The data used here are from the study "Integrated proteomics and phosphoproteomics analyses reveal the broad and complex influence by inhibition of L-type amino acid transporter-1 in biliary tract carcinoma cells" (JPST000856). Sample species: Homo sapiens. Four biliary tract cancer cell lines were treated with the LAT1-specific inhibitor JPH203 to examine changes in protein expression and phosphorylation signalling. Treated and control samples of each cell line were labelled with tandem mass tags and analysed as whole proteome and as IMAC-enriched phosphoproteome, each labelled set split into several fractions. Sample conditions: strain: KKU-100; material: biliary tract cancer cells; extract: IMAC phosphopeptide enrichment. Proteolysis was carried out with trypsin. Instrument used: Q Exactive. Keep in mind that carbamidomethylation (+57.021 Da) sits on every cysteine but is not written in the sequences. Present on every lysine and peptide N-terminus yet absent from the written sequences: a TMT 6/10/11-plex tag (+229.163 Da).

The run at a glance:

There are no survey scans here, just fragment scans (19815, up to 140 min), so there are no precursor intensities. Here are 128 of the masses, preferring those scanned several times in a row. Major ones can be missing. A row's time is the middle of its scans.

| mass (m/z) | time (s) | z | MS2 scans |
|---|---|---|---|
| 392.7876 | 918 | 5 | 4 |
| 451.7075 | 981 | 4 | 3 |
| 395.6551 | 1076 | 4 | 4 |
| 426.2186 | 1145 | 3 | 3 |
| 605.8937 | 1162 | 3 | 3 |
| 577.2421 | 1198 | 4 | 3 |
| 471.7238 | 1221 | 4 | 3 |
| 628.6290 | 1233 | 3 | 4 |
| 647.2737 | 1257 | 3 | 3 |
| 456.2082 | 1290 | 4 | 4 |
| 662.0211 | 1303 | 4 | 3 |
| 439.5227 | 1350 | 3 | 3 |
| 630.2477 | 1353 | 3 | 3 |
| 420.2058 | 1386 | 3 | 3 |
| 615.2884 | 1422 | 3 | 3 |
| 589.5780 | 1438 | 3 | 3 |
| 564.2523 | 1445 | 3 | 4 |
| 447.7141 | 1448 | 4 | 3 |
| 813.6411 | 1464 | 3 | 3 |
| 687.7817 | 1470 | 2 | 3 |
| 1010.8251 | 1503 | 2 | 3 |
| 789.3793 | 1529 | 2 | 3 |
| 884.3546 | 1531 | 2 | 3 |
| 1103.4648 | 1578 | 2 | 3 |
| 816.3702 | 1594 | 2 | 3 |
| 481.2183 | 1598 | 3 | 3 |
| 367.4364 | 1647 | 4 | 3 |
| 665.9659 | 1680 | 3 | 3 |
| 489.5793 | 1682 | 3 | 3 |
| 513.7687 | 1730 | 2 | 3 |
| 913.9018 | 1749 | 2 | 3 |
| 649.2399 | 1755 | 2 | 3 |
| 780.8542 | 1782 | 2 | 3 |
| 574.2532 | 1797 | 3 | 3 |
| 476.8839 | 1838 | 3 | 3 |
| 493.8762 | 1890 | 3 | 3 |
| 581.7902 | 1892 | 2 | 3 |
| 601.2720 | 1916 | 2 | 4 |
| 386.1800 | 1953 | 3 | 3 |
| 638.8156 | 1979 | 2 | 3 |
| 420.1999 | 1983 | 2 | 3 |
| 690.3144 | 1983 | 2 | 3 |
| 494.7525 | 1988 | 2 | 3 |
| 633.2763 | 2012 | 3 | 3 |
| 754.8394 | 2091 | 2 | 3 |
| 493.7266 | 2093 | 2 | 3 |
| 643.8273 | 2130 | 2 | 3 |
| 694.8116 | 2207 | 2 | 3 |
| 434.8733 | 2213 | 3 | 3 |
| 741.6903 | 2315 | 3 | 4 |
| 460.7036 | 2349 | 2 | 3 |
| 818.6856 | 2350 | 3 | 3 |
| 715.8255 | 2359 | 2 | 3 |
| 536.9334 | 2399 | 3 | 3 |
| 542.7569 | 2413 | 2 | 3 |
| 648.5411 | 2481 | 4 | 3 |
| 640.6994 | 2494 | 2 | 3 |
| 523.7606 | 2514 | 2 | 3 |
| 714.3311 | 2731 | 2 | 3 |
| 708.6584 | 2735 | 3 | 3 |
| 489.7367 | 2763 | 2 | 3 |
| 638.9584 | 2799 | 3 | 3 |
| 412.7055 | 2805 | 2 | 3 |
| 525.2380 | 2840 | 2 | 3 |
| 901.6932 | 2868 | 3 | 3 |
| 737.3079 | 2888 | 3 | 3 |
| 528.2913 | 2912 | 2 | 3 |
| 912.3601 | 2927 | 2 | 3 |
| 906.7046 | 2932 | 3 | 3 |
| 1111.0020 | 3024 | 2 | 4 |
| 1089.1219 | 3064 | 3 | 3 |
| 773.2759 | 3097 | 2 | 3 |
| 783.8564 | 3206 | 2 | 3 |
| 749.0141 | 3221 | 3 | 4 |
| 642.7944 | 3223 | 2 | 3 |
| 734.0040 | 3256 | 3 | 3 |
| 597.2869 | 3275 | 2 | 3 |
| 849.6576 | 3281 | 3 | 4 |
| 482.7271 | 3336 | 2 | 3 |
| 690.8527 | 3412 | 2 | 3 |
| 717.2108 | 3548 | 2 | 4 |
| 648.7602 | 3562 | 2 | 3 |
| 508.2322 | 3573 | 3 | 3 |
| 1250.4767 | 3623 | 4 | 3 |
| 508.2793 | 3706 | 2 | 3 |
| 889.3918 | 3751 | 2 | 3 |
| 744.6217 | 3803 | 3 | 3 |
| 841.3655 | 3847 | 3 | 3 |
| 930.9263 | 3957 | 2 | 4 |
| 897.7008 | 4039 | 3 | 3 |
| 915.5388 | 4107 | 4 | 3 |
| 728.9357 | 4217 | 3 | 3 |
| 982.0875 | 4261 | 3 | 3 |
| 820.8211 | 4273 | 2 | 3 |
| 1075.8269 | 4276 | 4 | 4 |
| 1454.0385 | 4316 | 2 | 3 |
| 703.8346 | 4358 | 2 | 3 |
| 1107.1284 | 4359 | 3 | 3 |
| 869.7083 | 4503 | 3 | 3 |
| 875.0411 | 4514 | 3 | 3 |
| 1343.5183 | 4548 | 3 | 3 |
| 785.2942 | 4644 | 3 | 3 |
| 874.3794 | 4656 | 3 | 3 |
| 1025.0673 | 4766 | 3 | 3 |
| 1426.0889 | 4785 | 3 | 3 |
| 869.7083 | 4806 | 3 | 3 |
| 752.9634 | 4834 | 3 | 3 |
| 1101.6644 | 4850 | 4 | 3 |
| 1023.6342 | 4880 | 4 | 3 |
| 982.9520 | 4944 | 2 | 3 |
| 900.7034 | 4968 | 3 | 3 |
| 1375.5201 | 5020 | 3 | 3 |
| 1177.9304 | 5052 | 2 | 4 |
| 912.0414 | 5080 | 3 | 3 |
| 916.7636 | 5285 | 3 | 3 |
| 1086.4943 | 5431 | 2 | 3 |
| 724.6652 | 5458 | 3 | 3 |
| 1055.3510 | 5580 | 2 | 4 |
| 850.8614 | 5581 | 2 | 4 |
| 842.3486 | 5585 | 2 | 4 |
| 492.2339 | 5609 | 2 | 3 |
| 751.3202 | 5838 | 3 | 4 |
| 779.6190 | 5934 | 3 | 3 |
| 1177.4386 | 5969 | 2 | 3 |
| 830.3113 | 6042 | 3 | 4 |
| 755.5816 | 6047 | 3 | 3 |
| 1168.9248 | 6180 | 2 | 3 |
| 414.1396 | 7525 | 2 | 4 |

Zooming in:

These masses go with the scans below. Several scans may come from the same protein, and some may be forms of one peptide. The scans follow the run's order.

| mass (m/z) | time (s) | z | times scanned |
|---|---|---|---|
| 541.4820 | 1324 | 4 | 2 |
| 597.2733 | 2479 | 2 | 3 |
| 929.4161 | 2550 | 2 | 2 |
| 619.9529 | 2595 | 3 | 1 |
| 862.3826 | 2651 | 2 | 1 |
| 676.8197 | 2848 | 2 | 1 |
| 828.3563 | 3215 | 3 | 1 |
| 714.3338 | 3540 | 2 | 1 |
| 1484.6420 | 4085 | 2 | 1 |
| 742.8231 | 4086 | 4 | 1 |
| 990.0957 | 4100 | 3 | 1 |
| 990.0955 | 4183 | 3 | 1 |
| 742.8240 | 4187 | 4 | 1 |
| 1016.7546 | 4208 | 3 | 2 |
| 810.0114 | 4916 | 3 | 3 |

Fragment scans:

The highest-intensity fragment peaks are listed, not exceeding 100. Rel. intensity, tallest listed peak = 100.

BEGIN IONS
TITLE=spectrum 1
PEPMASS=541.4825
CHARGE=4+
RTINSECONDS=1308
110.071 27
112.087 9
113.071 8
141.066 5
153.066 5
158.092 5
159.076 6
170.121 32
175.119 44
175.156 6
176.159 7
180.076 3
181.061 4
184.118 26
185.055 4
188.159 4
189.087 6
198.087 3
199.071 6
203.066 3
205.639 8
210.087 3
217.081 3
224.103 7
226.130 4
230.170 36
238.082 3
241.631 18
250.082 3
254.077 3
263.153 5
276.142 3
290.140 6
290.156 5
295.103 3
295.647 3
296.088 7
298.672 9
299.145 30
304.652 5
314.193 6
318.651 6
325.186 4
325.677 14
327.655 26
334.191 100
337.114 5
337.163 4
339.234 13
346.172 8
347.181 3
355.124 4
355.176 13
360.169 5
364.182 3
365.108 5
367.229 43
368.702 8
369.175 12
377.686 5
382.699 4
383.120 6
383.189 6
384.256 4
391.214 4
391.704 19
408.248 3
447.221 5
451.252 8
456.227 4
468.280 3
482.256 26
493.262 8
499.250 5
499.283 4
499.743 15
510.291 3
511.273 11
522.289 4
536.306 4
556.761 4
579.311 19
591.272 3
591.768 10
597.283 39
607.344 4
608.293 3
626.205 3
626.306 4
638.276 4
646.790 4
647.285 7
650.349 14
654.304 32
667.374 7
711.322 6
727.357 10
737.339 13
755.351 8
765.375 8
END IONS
Candidates:
1. HDDGTQS(ph)DSENAGAHRR via the M+1 peak | 90%
Protein: Centrosomal protein of 170 kDa (CEP170, Q5SW79)
Ion assignments:
175.12  y1
468.28  y3
298.67  y5^2
667.37  y6
334.19  y6^2
391.21  y7^2
499.25  y9^2
556.76  y10^2
367.23  b1
184.12  b1^2
482.26  b2
241.63  b2^2
597.28  b3
299.15  b3^2
654.30  b4
327.66  b4^2
755.35  b5
158.09  y1-17
314.19  y2-17
451.25  y3-17
226.13  y3-17^2
522.29  y4-17
579.31  y5-17
290.16  y5-17^2
650.35  y6-17
325.68  y6-17^2
382.70  y7-17^2
447.22  y8-17^2
591.27  y11-98^2
290.14  b3-18^2
318.65  b4-18^2
737.34  b5-18
369.18  b5-18^2
339.23  a1
626.31  a4
727.36  a5
141.07  internal GT-18
159.08  internal GT
185.06  internal DS-18
189.09  internal SE-28
199.07  internal SE-18
203.07  internal DS
217.08  internal SE
337.16  internal AGAH
110.07  H immonium
112.09  R-17 immonium
230.17  intact tag
591.77  y11-98^2 13C

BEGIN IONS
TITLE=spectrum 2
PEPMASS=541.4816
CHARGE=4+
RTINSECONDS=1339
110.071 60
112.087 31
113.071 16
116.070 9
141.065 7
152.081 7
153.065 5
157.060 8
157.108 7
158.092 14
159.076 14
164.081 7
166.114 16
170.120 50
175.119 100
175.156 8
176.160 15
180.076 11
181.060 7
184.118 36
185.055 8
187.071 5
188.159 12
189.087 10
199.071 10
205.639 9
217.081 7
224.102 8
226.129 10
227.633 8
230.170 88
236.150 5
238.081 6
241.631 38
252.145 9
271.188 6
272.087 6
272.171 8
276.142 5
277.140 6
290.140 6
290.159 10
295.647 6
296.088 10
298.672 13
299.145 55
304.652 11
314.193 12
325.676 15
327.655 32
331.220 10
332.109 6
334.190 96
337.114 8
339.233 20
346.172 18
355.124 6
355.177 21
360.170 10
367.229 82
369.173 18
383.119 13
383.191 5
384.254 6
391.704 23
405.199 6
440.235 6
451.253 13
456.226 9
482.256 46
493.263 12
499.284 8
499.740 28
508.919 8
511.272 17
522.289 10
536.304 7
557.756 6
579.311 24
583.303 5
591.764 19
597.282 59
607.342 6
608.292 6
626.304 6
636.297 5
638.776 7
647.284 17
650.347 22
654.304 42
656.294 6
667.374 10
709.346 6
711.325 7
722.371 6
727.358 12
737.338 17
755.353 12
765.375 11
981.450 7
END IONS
Candidates:
1. HDDGTQS(ph)DSENAGAHRR via the M+1 peak | 30%
2. HTQWY(ph)Y(ph)FQVTNMR | 20%
3. HTQWYY(ph)FQVT(ph)NMR | 10%
4. HTQWY(ph)YFQVT(ph)NMR | 5%
5. other | 35%
Protein: Centrosomal protein of 170 kDa (CEP170, Q5SW79), if the peptide is right
Ion assignments (best match):
175.12  y1
331.22  y2
166.11  y2^2
298.67  y5^2
667.37  y6
334.19  y6^2
367.23  b1
184.12  b1^2
482.26  b2
241.63  b2^2
597.28  b3
299.15  b3^2
654.30  b4
327.66  b4^2
755.35  b5
157.11  y1-18
158.09  y1-17
314.19  y2-17
451.25  y3-17
226.13  y3-17^2
522.29  y4-17
579.31  y5-17
290.16  y5-17^2
650.35  y6-17
325.68  y6-17^2
290.14  b3-18^2
636.30  b4-18
737.34  b5-18
369.17  b5-18^2
339.23  a1
626.30  a4
727.36  a5
141.07  internal GT-18
159.08  internal GT
189.09  internal SE-28
199.07  internal SE-18
217.08  internal SE
332.11  internal DSE
110.07  H immonium
112.09  R-17 immonium
230.17  intact tag

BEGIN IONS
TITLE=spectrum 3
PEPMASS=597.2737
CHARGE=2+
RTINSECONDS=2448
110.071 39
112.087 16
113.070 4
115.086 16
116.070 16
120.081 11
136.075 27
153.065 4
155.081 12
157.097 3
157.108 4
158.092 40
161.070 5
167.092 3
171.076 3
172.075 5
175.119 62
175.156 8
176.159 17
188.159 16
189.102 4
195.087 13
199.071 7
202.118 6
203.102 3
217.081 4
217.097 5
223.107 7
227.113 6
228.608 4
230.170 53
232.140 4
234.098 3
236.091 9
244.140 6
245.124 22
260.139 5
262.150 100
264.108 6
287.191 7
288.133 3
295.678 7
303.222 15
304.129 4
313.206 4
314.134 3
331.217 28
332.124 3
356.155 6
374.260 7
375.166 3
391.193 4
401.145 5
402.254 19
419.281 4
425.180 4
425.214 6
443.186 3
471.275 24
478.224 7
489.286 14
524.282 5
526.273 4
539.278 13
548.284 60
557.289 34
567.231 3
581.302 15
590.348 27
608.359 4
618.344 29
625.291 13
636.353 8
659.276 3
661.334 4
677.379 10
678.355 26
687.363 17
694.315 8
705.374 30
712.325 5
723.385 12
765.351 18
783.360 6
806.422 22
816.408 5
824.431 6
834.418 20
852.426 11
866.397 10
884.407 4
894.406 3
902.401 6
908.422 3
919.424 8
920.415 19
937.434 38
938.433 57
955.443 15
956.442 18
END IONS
Candidates:
1. TAS(ph)FSESR | 85%
2. TASFS(ph)ESR | 10%
The fragments leave the site open.
Protein: ATP-citrate synthase (ACLY, P53396)
Ion assignments (best match):
175.12  y1
262.15  y2
391.19  y3
478.22  y4
625.29  y5
331.22  b1
402.25  b2
157.11  y1-18
158.09  y1-17
244.14  y2-18
245.12  y2-17
694.32  y6-98
765.35  y7-98
471.28  b3-98
618.34  b4-98
705.37  b5-98
834.42  b6-98
303.22  a1
374.26  a2
548.28  parent-98^2
112.09  R-17 immonium
120.08  F immonium
230.17  intact tag

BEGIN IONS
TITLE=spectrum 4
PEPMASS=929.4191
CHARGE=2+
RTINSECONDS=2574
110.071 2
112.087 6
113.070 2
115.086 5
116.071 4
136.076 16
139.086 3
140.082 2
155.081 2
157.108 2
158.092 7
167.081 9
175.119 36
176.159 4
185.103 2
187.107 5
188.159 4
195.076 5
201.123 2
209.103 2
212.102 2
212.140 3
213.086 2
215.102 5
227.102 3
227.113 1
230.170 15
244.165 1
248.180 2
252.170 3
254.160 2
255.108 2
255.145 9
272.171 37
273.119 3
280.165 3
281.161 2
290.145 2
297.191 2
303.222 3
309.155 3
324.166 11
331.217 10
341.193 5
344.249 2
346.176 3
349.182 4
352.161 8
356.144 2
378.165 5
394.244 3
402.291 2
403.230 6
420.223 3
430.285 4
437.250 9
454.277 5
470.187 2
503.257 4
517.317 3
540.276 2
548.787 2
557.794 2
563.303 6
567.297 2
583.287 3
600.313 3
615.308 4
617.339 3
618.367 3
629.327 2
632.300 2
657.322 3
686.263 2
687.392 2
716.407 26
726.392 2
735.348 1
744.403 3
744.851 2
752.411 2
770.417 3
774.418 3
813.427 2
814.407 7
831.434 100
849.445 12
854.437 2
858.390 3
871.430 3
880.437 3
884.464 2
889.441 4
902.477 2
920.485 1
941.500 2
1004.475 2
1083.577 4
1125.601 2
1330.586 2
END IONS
Candidates:
1. TVSTS(ph)SQPEENVDR | 60%
2. TVSTSS(ph)QPEENVDR | 25%
The fragments leave the site open.
Protein: Tyrosine-protein kinase ABL2 (ABL2, P42684)
Ion assignments (best match):
175.12  y1
290.15  y2
503.26  y4
632.30  y5
858.39  y7
331.22  b1
430.29  b2
517.32  b3
618.37  b4
157.11  y1-18
158.09  y1-17
273.12  y2-17
1330.59  y12-98
687.39  b5-98
774.42  b6-98
902.48  b7-98
303.22  a1
402.29  a2
880.44  parent-98^2
112.09  R-17 immonium
230.17  intact tag

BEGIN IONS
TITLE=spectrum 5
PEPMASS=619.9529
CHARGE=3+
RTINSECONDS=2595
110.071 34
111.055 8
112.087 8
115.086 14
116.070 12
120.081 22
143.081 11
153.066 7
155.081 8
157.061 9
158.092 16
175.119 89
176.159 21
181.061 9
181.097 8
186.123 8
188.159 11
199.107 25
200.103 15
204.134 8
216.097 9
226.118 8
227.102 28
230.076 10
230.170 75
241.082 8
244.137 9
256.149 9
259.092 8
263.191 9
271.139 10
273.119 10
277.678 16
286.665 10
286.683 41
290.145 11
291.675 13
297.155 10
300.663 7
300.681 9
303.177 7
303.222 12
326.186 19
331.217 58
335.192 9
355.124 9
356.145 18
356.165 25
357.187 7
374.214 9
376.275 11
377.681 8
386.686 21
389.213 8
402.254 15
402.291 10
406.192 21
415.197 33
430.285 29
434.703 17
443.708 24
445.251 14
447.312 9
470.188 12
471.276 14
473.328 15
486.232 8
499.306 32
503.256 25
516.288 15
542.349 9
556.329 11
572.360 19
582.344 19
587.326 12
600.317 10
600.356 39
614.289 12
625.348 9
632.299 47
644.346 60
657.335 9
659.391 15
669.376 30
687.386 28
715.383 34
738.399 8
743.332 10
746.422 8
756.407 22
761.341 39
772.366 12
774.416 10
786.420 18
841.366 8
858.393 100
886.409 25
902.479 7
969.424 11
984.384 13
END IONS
Candidates:
1. TVS(ph)TSSQPEENVDR | 80%
2. TVST(ph)SSQPEENVDR | 15%
The fragments leave the site open.
Protein: Tyrosine-protein kinase ABL2 (ABL2, P42684)
Ion assignments (best match):
175.12  y1
290.15  y2
389.21  y3
503.26  y4
632.30  y5
761.34  y6
858.39  y7
331.22  b1
430.29  b2
158.09  y1-17
273.12  y2-17
486.23  y4-17
743.33  y6-18
841.37  y7-17
969.42  y8-17
499.31  b3-98
600.36  b4-98
687.39  b5-98
774.42  b6-98
902.48  b7-98
303.22  a1
402.29  a2
356.15  internal PEE
470.19  internal PEEN
112.09  R-17 immonium
230.17  intact tag

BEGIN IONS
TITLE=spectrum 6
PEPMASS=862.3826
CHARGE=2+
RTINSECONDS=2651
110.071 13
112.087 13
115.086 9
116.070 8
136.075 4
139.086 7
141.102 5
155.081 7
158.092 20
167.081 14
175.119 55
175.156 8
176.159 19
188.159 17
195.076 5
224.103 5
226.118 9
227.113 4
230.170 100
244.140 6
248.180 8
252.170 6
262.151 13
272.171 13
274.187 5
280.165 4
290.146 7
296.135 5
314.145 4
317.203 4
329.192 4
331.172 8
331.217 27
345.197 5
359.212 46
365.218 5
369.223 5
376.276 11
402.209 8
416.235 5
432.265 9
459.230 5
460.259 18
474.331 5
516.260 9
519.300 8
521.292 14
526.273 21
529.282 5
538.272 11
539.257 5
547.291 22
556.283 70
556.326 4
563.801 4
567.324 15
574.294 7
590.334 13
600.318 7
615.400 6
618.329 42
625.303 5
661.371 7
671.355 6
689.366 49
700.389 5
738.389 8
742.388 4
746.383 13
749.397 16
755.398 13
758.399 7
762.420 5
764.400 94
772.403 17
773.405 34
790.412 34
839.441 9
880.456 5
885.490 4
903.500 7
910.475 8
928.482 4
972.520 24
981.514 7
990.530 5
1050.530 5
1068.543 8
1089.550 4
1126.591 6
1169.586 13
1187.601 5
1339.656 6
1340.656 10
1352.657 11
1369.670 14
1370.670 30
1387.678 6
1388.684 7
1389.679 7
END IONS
Candidates:
1. ETSAATLS(ph)PGAS(ph)SR | 50%
2. ETSAATLS(ph)PGASS(ph)R | 45%
The fragments leave the site open.
Protein: Testis-expressed protein 264 (TEX264, Q9Y6I9)
Ion assignments (best match):
175.12  y1
262.15  y2
359.21  b1
460.26  b2
547.29  b3
618.33  b4
689.37  b5
790.41  b6
903.50  b7
158.09  y1-17
244.14  y2-18
331.17  y3-98
402.21  y4-98
459.23  y5-98
556.28  y6-98
529.28  b3-18
600.32  b4-18
671.36  b5-18
772.40  b6-18
885.49  b7-18
972.52  b8-98
1126.59  b10-98
331.22  a1
432.27  a2
519.30  a3
590.33  a4
661.37  a5
762.42  a6
226.12  internal PGA
112.09  R-17 immonium
230.17  intact tag

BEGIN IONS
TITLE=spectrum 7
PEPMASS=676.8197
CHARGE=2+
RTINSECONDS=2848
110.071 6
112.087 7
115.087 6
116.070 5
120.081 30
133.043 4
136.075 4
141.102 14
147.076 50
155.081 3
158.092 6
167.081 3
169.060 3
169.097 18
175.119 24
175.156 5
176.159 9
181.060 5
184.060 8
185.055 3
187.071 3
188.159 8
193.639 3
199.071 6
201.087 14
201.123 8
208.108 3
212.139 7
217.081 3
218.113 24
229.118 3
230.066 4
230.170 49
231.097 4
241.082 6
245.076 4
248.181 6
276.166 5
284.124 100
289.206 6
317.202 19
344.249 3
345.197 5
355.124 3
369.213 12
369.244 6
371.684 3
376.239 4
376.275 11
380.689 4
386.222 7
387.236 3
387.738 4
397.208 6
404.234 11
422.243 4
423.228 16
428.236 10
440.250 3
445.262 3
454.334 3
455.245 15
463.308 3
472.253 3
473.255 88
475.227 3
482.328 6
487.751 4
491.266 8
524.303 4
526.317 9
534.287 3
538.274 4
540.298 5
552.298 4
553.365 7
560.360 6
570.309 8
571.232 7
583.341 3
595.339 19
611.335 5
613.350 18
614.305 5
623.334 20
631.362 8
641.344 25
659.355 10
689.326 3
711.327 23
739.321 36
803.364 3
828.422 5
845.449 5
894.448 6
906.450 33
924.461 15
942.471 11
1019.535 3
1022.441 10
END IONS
Candidates:
1. SSS(ph)PAPADIAQ | 98%
Protein: Ras GTPase-activating protein-binding protein 1 (G3BP1, Q13283)
Ion assignments:
147.08  y1
218.11  y2
317.20  b1
404.23  b2
571.23  b3
739.32  b5
1022.44  b8
201.09  y2-17
386.22  b2-18
473.26  b3-98
570.31  b4-98
641.34  b5-98
924.46  b8-98
289.21  a1
376.24  a2
711.33  a5
284.12  internal PAD
397.21  internal PADI
230.17  intact tag

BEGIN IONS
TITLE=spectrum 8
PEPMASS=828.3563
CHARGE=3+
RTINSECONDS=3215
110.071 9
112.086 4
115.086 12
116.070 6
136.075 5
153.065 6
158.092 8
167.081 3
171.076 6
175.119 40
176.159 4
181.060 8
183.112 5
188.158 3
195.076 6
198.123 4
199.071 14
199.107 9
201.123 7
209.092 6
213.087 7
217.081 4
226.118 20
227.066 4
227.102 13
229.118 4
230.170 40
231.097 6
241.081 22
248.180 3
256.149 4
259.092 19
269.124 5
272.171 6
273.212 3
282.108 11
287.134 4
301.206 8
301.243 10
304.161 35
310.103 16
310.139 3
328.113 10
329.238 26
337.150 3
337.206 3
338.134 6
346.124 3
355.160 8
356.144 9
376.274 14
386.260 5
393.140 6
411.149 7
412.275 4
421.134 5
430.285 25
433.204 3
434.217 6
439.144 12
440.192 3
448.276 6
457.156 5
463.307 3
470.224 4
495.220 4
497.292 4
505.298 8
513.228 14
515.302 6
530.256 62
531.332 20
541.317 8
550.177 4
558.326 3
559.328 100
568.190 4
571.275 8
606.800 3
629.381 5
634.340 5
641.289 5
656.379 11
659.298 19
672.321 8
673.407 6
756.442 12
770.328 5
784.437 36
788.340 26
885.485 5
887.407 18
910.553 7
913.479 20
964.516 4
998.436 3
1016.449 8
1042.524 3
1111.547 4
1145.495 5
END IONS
Candidates:
1. VTEPQEES(ph)EEEVEEPEER | 99%
Protein: Ras GTPase-activating protein-binding protein 1 (G3BP1, Q13283)
Ion assignments:
175.12  y1
304.16  y2
433.20  y3
530.26  y4
659.30  y5
788.34  y6
887.41  y7
1016.45  y8
1145.50  y9
329.24  b1
430.29  b2
559.33  b3
656.38  b4
784.44  b5
913.48  b6
1042.52  b7
158.09  y1-17
287.13  y2-17
513.23  y4-17
641.29  y5-18
770.33  y6-18
998.44  y8-18
412.28  b2-18
541.32  b3-18
1111.55  b8-98
301.24  a1
531.33  a3
756.44  a5
885.49  a6
198.12  internal PQ-28
199.11  internal EP-28
201.12  internal EV-28
209.09  internal EP-18
213.09  internal TE-18
226.12  internal PQ
227.10  internal EP
229.12  internal EV
231.10  internal TE
241.08  internal EE-18
259.09  internal EE
337.15  internal EPQ-18
338.13  internal EEP-18
355.16  internal EPQ
356.14  internal EEP
112.09  R-17 immonium
230.17  intact tag

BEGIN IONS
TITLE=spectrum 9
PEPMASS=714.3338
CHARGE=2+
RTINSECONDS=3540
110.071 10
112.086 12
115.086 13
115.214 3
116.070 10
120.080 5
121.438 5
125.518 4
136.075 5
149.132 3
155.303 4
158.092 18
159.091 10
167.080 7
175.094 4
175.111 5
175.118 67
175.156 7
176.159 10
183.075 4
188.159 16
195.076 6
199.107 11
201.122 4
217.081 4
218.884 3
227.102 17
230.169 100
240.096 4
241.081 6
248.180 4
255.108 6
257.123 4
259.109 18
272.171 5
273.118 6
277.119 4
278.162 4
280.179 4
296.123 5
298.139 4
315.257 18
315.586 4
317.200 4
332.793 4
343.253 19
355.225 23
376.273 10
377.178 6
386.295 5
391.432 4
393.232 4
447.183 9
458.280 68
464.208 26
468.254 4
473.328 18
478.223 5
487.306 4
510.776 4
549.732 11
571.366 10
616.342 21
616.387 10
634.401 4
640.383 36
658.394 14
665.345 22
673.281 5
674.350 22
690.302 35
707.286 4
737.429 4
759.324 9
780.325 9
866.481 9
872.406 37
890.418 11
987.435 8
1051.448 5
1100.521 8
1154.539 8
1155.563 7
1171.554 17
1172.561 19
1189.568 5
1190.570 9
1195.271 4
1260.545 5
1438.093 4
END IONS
Candidates:
1. IDLS(ph)PESSDR | 99%
Protein: Zinc finger and BTB domain-containing protein 5 (ZBTB5, O15062)
Ion assignments:
175.12  y1
377.18  y3
464.21  y4
690.30  y6
343.25  b1
458.28  b2
571.37  b3
158.09  y1-17
273.12  y2-17
447.18  y4-17
673.28  y6-17
759.32  y7-98
872.41  y8-98
987.44  y9-98
640.38  b4-98
866.48  b6-98
1155.56  b9-98
315.26  a1
665.35  parent-98^2
112.09  R-17 immonium
230.17  intact tag

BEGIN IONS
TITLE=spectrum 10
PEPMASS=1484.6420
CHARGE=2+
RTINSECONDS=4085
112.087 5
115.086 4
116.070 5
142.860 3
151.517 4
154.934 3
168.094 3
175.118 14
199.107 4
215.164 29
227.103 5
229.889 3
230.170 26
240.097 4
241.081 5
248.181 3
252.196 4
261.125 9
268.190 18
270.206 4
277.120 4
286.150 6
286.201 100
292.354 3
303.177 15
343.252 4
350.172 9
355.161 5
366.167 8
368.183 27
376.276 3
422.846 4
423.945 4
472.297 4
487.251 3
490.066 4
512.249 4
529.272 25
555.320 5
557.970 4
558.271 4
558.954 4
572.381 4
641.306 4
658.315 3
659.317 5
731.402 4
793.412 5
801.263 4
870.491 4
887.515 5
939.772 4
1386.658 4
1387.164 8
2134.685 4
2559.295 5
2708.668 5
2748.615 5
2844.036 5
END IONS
Candidates:
1. LESTARPS(ph)ESS(ph)EEFLEEEPEQR | 35%
2. LESTARPS(ph)ES(ph)SEEFLEEEPEQR | 30%
3. LESTARPSES(ph)S(ph)EEFLEEEPEQR | 25%
The fragments leave the site open.
Protein: Soluble lamin-associated protein of 75 kDa (FAM169A, Q9Y6X4)
Ion assignments (best match):
175.12  y1
303.18  y2
529.27  y4
658.32  y5
343.25  b1
472.30  b2
887.52  b6
286.15  y2-17
512.25  y4-17
870.49  b6-17
112.09  R-17 immonium
230.17  intact tag

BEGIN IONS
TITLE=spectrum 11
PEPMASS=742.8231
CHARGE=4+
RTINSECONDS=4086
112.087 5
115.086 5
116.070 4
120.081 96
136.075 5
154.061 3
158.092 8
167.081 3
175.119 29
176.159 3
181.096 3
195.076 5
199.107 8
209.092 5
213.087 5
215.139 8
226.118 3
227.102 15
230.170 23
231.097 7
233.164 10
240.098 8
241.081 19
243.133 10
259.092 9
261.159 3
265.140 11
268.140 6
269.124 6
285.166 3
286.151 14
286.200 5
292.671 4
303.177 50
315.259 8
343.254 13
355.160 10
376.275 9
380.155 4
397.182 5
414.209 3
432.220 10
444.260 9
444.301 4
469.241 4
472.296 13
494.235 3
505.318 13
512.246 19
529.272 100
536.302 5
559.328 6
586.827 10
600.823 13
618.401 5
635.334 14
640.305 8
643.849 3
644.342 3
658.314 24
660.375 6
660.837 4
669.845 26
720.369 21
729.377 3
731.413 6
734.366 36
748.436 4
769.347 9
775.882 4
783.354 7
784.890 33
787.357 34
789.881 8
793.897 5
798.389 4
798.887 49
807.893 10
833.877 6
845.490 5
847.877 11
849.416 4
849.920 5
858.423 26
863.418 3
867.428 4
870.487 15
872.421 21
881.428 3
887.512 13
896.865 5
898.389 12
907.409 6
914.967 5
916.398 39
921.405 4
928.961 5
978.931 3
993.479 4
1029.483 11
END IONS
Candidates:
1. LESTARPSES(ph)S(ph)EEFLEEEPEQR | 98%
Protein: Soluble lamin-associated protein of 75 kDa (FAM169A, Q9Y6X4)
Ion assignments:
175.12  y1
303.18  y2
432.22  y3
529.27  y4
265.14  y4^2
658.31  y5
787.36  y6
916.40  y7
1029.48  y8
343.25  b1
472.30  b2
559.33  b3
660.38  b4
731.41  b5
887.51  b6
444.26  b6^2
536.30  b8^2
600.82  b9^2
896.87  b13^2
158.09  y1-17
285.17  y2-18
286.15  y2-17
414.21  y3-18
512.25  y4-17
640.31  y5-18
769.35  y6-18
898.39  y7-18
870.49  b6-17
635.33  b10-98^2
783.35  b12-98^2
847.88  b13-98^2
921.41  b14-98^2
315.26  a1
444.30  a2
199.11  internal EP-28
209.09  internal EP-18
215.14  internal LE-28
227.10  internal EP
231.10  internal EE-28
233.16  internal FL-28
241.08  internal EE-18
243.13  internal LE
259.09  internal EE
261.16  internal FL
355.16  internal PEQ
112.09  R-17 immonium
120.08  F immonium
230.17  intact tag

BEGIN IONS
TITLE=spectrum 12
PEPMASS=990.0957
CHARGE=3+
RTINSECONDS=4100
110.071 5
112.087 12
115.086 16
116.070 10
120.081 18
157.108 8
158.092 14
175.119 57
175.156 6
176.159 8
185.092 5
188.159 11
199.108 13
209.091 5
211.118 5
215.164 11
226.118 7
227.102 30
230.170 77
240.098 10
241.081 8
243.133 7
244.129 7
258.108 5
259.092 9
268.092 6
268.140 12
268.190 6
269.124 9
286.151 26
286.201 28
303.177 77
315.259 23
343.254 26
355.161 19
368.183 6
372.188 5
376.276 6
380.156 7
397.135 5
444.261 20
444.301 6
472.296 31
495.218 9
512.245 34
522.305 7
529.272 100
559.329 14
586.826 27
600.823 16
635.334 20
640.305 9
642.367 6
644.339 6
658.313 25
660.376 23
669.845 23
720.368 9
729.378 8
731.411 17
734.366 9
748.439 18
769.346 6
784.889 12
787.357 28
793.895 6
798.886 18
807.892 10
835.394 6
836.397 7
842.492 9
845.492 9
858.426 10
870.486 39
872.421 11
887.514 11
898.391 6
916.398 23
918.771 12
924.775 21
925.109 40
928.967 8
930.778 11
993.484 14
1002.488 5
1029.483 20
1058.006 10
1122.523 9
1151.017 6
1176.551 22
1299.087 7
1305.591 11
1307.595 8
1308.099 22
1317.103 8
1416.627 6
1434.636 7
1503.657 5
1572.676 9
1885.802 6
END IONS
Same neutral mass as scan 11, at another charge and at about the same time. The peaks in common include scan 11's b9^2, y1, y2, y4, y5, y6, y7 and y8.
Candidates:
1. LESTARPSES(ph)S(ph)EEFLEEEPEQR | 95%
Protein: Soluble lamin-associated protein of 75 kDa (FAM169A, Q9Y6X4)
Ion assignments:
175.12  y1
303.18  y2
529.27  y4
658.31  y5
787.36  y6
916.40  y7
1029.48  y8
1176.55  y9
1305.59  y10
1434.64  y11
343.25  b1
472.30  b2
559.33  b3
660.38  b4
731.41  b5
887.51  b6
444.26  b6^2
600.82  b9^2
157.11  y1-18
158.09  y1-17
286.15  y2-17
512.25  y4-17
640.31  y5-18
769.35  y6-18
898.39  y7-18
1416.63  y11-18
1503.66  y12-98
642.37  b4-18
870.49  b6-17
635.33  b10-98^2
315.26  a1
444.30  a2
185.09  internal PS
199.11  internal EP-28
209.09  internal EP-18
227.10  internal EP
240.10  internal EQ-18
241.08  internal EE-18
243.13  internal LE
258.11  internal EQ
259.09  internal EE
355.16  internal PEQ
112.09  R-17 immonium
120.08  F immonium
230.17  intact tag

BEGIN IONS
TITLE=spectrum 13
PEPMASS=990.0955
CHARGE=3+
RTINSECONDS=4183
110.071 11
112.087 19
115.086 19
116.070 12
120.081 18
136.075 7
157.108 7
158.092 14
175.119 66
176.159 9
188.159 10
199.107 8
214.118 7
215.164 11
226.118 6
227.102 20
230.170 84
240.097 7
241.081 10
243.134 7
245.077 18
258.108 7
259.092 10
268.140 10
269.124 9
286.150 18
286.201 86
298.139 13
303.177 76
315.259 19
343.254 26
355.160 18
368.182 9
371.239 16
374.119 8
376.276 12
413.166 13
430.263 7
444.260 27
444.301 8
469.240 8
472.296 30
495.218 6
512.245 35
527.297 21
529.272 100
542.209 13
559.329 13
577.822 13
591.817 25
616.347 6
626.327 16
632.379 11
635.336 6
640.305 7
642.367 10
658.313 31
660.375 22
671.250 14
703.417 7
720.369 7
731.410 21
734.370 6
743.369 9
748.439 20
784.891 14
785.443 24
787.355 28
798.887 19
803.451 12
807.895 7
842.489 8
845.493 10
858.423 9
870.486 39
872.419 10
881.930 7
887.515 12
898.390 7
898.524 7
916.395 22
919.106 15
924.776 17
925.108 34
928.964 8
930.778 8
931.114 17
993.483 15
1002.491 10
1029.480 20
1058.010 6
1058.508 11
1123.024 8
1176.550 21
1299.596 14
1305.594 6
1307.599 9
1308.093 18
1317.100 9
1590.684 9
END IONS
The same precursor as scan 12. A modification may sit on another residue here, which would move the fragments between the two sites. The peaks in common include scan 12's y2, y4, y5, y6, y7, y8, y9 and y10.
Candidates:
1. LESTARPS(ph)ESS(ph)EEFLEEEPEQR | 85%
2. LESTARPS(ph)ES(ph)SEEFLEEEPEQR | 10%
The fragments leave the site open.
Protein: Soluble lamin-associated protein of 75 kDa (FAM169A, Q9Y6X4)
Ion assignments (best match):
175.12  y1
303.18  y2
529.27  y4
658.31  y5
787.36  y6
916.40  y7
1029.48  y8
1176.55  y9
1305.59  y10
343.25  b1
472.30  b2
559.33  b3
660.38  b4
731.41  b5
887.52  b6
444.26  b6^2
157.11  y1-18
158.09  y1-17
286.15  y2-17
512.25  y4-17
640.31  y5-18
898.39  y7-18
1590.68  y13-98
642.37  b4-18
870.49  b6-17
527.30  b8-98^2
591.82  b9-98^2
635.34  b10-98^2
315.26  a1
444.30  a2
632.38  a4
703.42  a5
199.11  internal EP-28
227.10  internal EP
240.10  internal EQ-18
241.08  internal EE-18
243.13  internal LE
258.11  internal EQ
259.09  internal EE
355.16  internal PEQ
112.09  R-17 immonium
120.08  F immonium
230.17  intact tag

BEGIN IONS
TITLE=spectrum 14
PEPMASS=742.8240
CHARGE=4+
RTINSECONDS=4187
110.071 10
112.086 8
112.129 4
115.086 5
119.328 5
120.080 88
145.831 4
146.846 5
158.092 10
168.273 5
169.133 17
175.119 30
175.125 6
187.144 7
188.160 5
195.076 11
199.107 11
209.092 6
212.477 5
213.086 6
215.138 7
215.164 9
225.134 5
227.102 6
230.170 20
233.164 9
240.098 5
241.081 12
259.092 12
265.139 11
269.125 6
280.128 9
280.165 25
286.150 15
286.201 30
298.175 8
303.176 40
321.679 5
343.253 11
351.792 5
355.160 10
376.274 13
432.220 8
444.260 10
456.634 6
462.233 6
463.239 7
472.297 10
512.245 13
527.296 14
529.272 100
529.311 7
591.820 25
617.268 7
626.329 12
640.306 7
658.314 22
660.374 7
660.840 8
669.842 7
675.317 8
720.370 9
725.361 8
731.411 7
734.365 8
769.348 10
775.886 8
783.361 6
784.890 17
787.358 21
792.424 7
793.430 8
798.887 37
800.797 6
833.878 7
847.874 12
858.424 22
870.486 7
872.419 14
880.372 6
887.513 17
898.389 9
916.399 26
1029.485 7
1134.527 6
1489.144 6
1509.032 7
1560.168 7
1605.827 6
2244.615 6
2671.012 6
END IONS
The same neutral mass as scan 12, at another charge. A modification may sit on another residue here, which would move the fragments between the two sites. Shared peaks include that scan's b6^2, y1, y2, y4, y5, y6, y7 and y8.
Candidates:
1. LESTARPS(ph)ES(ph)SEEFLEEEPEQR | 90%
2. LESTARPS(ph)ESS(ph)EEFLEEEPEQR | 5%
The fragments leave the site open.
Protein: Soluble lamin-associated protein of 75 kDa (FAM169A, Q9Y6X4)
Ion assignments (best match):
175.12  y1
303.18  y2
432.22  y3
529.27  y4
265.14  y4^2
658.31  y5
787.36  y6
916.40  y7
1029.49  y8
343.25  b1
472.30  b2
660.37  b4
731.41  b5
887.51  b6
444.26  b6^2
158.09  y1-17
286.15  y2-17
512.25  y4-17
640.31  y5-18
769.35  y6-18
898.39  y7-18
870.49  b6-17
1134.53  b8-17
527.30  b8-98^2
591.82  b9-98^2
675.32  b10-98^2
783.36  b12-98^2
847.87  b13-98^2
199.11  internal EP-28
209.09  internal EP-18
227.10  internal EP
241.08  internal EE-18
259.09  internal EE
355.16  internal PEQ
112.09  R-17 immonium
120.08  F immonium
230.17  intact tag

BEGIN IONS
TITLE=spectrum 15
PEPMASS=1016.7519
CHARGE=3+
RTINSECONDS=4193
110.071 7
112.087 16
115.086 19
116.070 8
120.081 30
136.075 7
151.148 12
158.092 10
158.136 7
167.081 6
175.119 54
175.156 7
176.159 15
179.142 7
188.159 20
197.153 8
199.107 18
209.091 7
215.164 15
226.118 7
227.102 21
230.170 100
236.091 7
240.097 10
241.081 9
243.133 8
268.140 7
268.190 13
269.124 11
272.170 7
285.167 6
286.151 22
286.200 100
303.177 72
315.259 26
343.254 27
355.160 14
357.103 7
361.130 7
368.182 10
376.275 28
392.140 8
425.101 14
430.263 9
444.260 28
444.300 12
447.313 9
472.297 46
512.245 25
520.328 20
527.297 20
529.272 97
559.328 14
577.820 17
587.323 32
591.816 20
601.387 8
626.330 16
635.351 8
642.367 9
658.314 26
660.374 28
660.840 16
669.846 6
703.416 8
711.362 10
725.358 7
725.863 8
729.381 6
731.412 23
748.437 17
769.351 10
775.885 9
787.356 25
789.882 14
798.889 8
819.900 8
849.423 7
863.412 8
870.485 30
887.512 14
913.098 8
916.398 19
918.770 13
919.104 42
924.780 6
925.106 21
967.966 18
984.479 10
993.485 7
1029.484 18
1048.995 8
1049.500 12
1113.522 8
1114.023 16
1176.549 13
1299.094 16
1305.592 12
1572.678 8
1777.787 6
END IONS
Against scan 14, this peptide measures about 79.97 Da heavier. Shared peaks include scan 14's b6^2, y1, y2, y4, y5, y6, y7 and y8.
Candidates:
1. LESTARPS(ph)ES(ph)S(ph)EEFLEEEPEQR | 98%
Protein: Soluble lamin-associated protein of 75 kDa (FAM169A, Q9Y6X4)
Ion assignments:
175.12  y1
303.18  y2
529.27  y4
658.31  y5
787.36  y6
916.40  y7
1029.48  y8
1176.55  y9
1305.59  y10
343.25  b1
472.30  b2
559.33  b3
660.37  b4
731.41  b5
887.51  b6
444.26  b6^2
158.09  y1-17
285.17  y2-18
286.15  y2-17
512.25  y4-17
769.35  y6-18
642.37  b4-18
870.49  b6-17
527.30  b8-98^2
591.82  b9-98^2
315.26  a1
444.30  a2
703.42  a5
199.11  internal EP-28
209.09  internal EP-18
227.10  internal EP
243.13  internal LE
355.16  internal PEQ
112.09  R-17 immonium
120.08  F immonium
230.17  intact tag

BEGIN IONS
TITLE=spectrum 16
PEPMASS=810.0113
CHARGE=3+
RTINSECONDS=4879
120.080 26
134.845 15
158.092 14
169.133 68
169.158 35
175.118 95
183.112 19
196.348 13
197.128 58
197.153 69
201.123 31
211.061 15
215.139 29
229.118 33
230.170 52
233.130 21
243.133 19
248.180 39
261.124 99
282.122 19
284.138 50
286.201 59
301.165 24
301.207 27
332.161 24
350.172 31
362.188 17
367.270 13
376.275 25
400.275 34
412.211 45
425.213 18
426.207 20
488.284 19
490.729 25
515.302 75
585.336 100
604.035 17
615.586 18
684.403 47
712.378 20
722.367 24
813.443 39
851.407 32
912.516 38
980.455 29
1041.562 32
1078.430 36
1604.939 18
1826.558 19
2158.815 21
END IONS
Candidates:
1. AVDS(ph)S(ph)S(ph)EEIEVEVPVVDR | 90%
Protein: Soluble lamin-associated protein of 75 kDa (FAM169A, Q9Y6X4)
Ion assignments:
175.12  y1
488.28  y4
585.34  y5
684.40  y6
813.44  y7
912.52  y8
1041.56  y9
301.21  b1
400.28  b2
515.30  b3
158.09  y1-17
230.17  intact tag

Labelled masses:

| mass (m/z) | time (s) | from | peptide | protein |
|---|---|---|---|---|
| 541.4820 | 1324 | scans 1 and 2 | HDDGTQS(ph)DSENAGAHRR via the M+1 peak | CEP170 |
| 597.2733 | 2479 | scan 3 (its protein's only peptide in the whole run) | TAS(ph)FSESR (site uncertain) | ACLY (rests on one peptide) |
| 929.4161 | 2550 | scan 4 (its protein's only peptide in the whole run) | TVSTS(ph)SQPEENVDR (site uncertain) | ABL2 (rests on one peptide) |
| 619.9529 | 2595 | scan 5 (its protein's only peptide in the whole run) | TVS(ph)TSSQPEENVDR (site uncertain) | ABL2 (rests on one peptide) |
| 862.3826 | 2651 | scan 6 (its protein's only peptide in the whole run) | ETSAATLS(ph)PGAS(ph)SR (site uncertain) | TEX264 (rests on one peptide) |
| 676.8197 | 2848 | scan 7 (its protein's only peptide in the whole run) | SSS(ph)PAPADIAQ | G3BP1 (rests on one peptide) |
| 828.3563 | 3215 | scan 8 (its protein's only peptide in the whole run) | VTEPQEES(ph)EEEVEEPEER | G3BP1 (rests on one peptide) |
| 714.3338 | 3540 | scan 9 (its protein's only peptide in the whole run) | IDLS(ph)PESSDR | ZBTB5 (rests on one peptide) |
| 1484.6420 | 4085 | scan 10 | LESTARPS(ph)ESS(ph)EEFLEEEPEQR (site uncertain) | FAM169A |
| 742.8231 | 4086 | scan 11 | LESTARPSES(ph)S(ph)EEFLEEEPEQR | FAM169A |
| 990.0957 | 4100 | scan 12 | LESTARPSES(ph)S(ph)EEFLEEEPEQR | FAM169A |
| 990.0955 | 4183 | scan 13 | LESTARPS(ph)ESS(ph)EEFLEEEPEQR (site uncertain) | FAM169A |
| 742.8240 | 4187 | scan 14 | LESTARPS(ph)ES(ph)SEEFLEEEPEQR (site uncertain) | FAM169A |
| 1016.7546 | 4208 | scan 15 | LESTARPS(ph)ES(ph)S(ph)EEFLEEEPEQR | FAM169A |
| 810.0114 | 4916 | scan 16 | AVDS(ph)S(ph)S(ph)EEIEVEVPVVDR | FAM169A |

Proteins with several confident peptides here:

- Scans 7 and 8: 2 peptides of Ras GTPase-activating protein-binding protein 1 (G3BP1, Q13283). These scans cover residues 142-159 and 230-240 of its 466 residues.
- Scans 10, 11, 12, 13, 14, 15 and 16: 2 peptides of Soluble lamin-associated protein of 75 kDa (FAM169A, Q9Y6X4). These scans cover residues 369-390 and 632-649 of its 670 residues.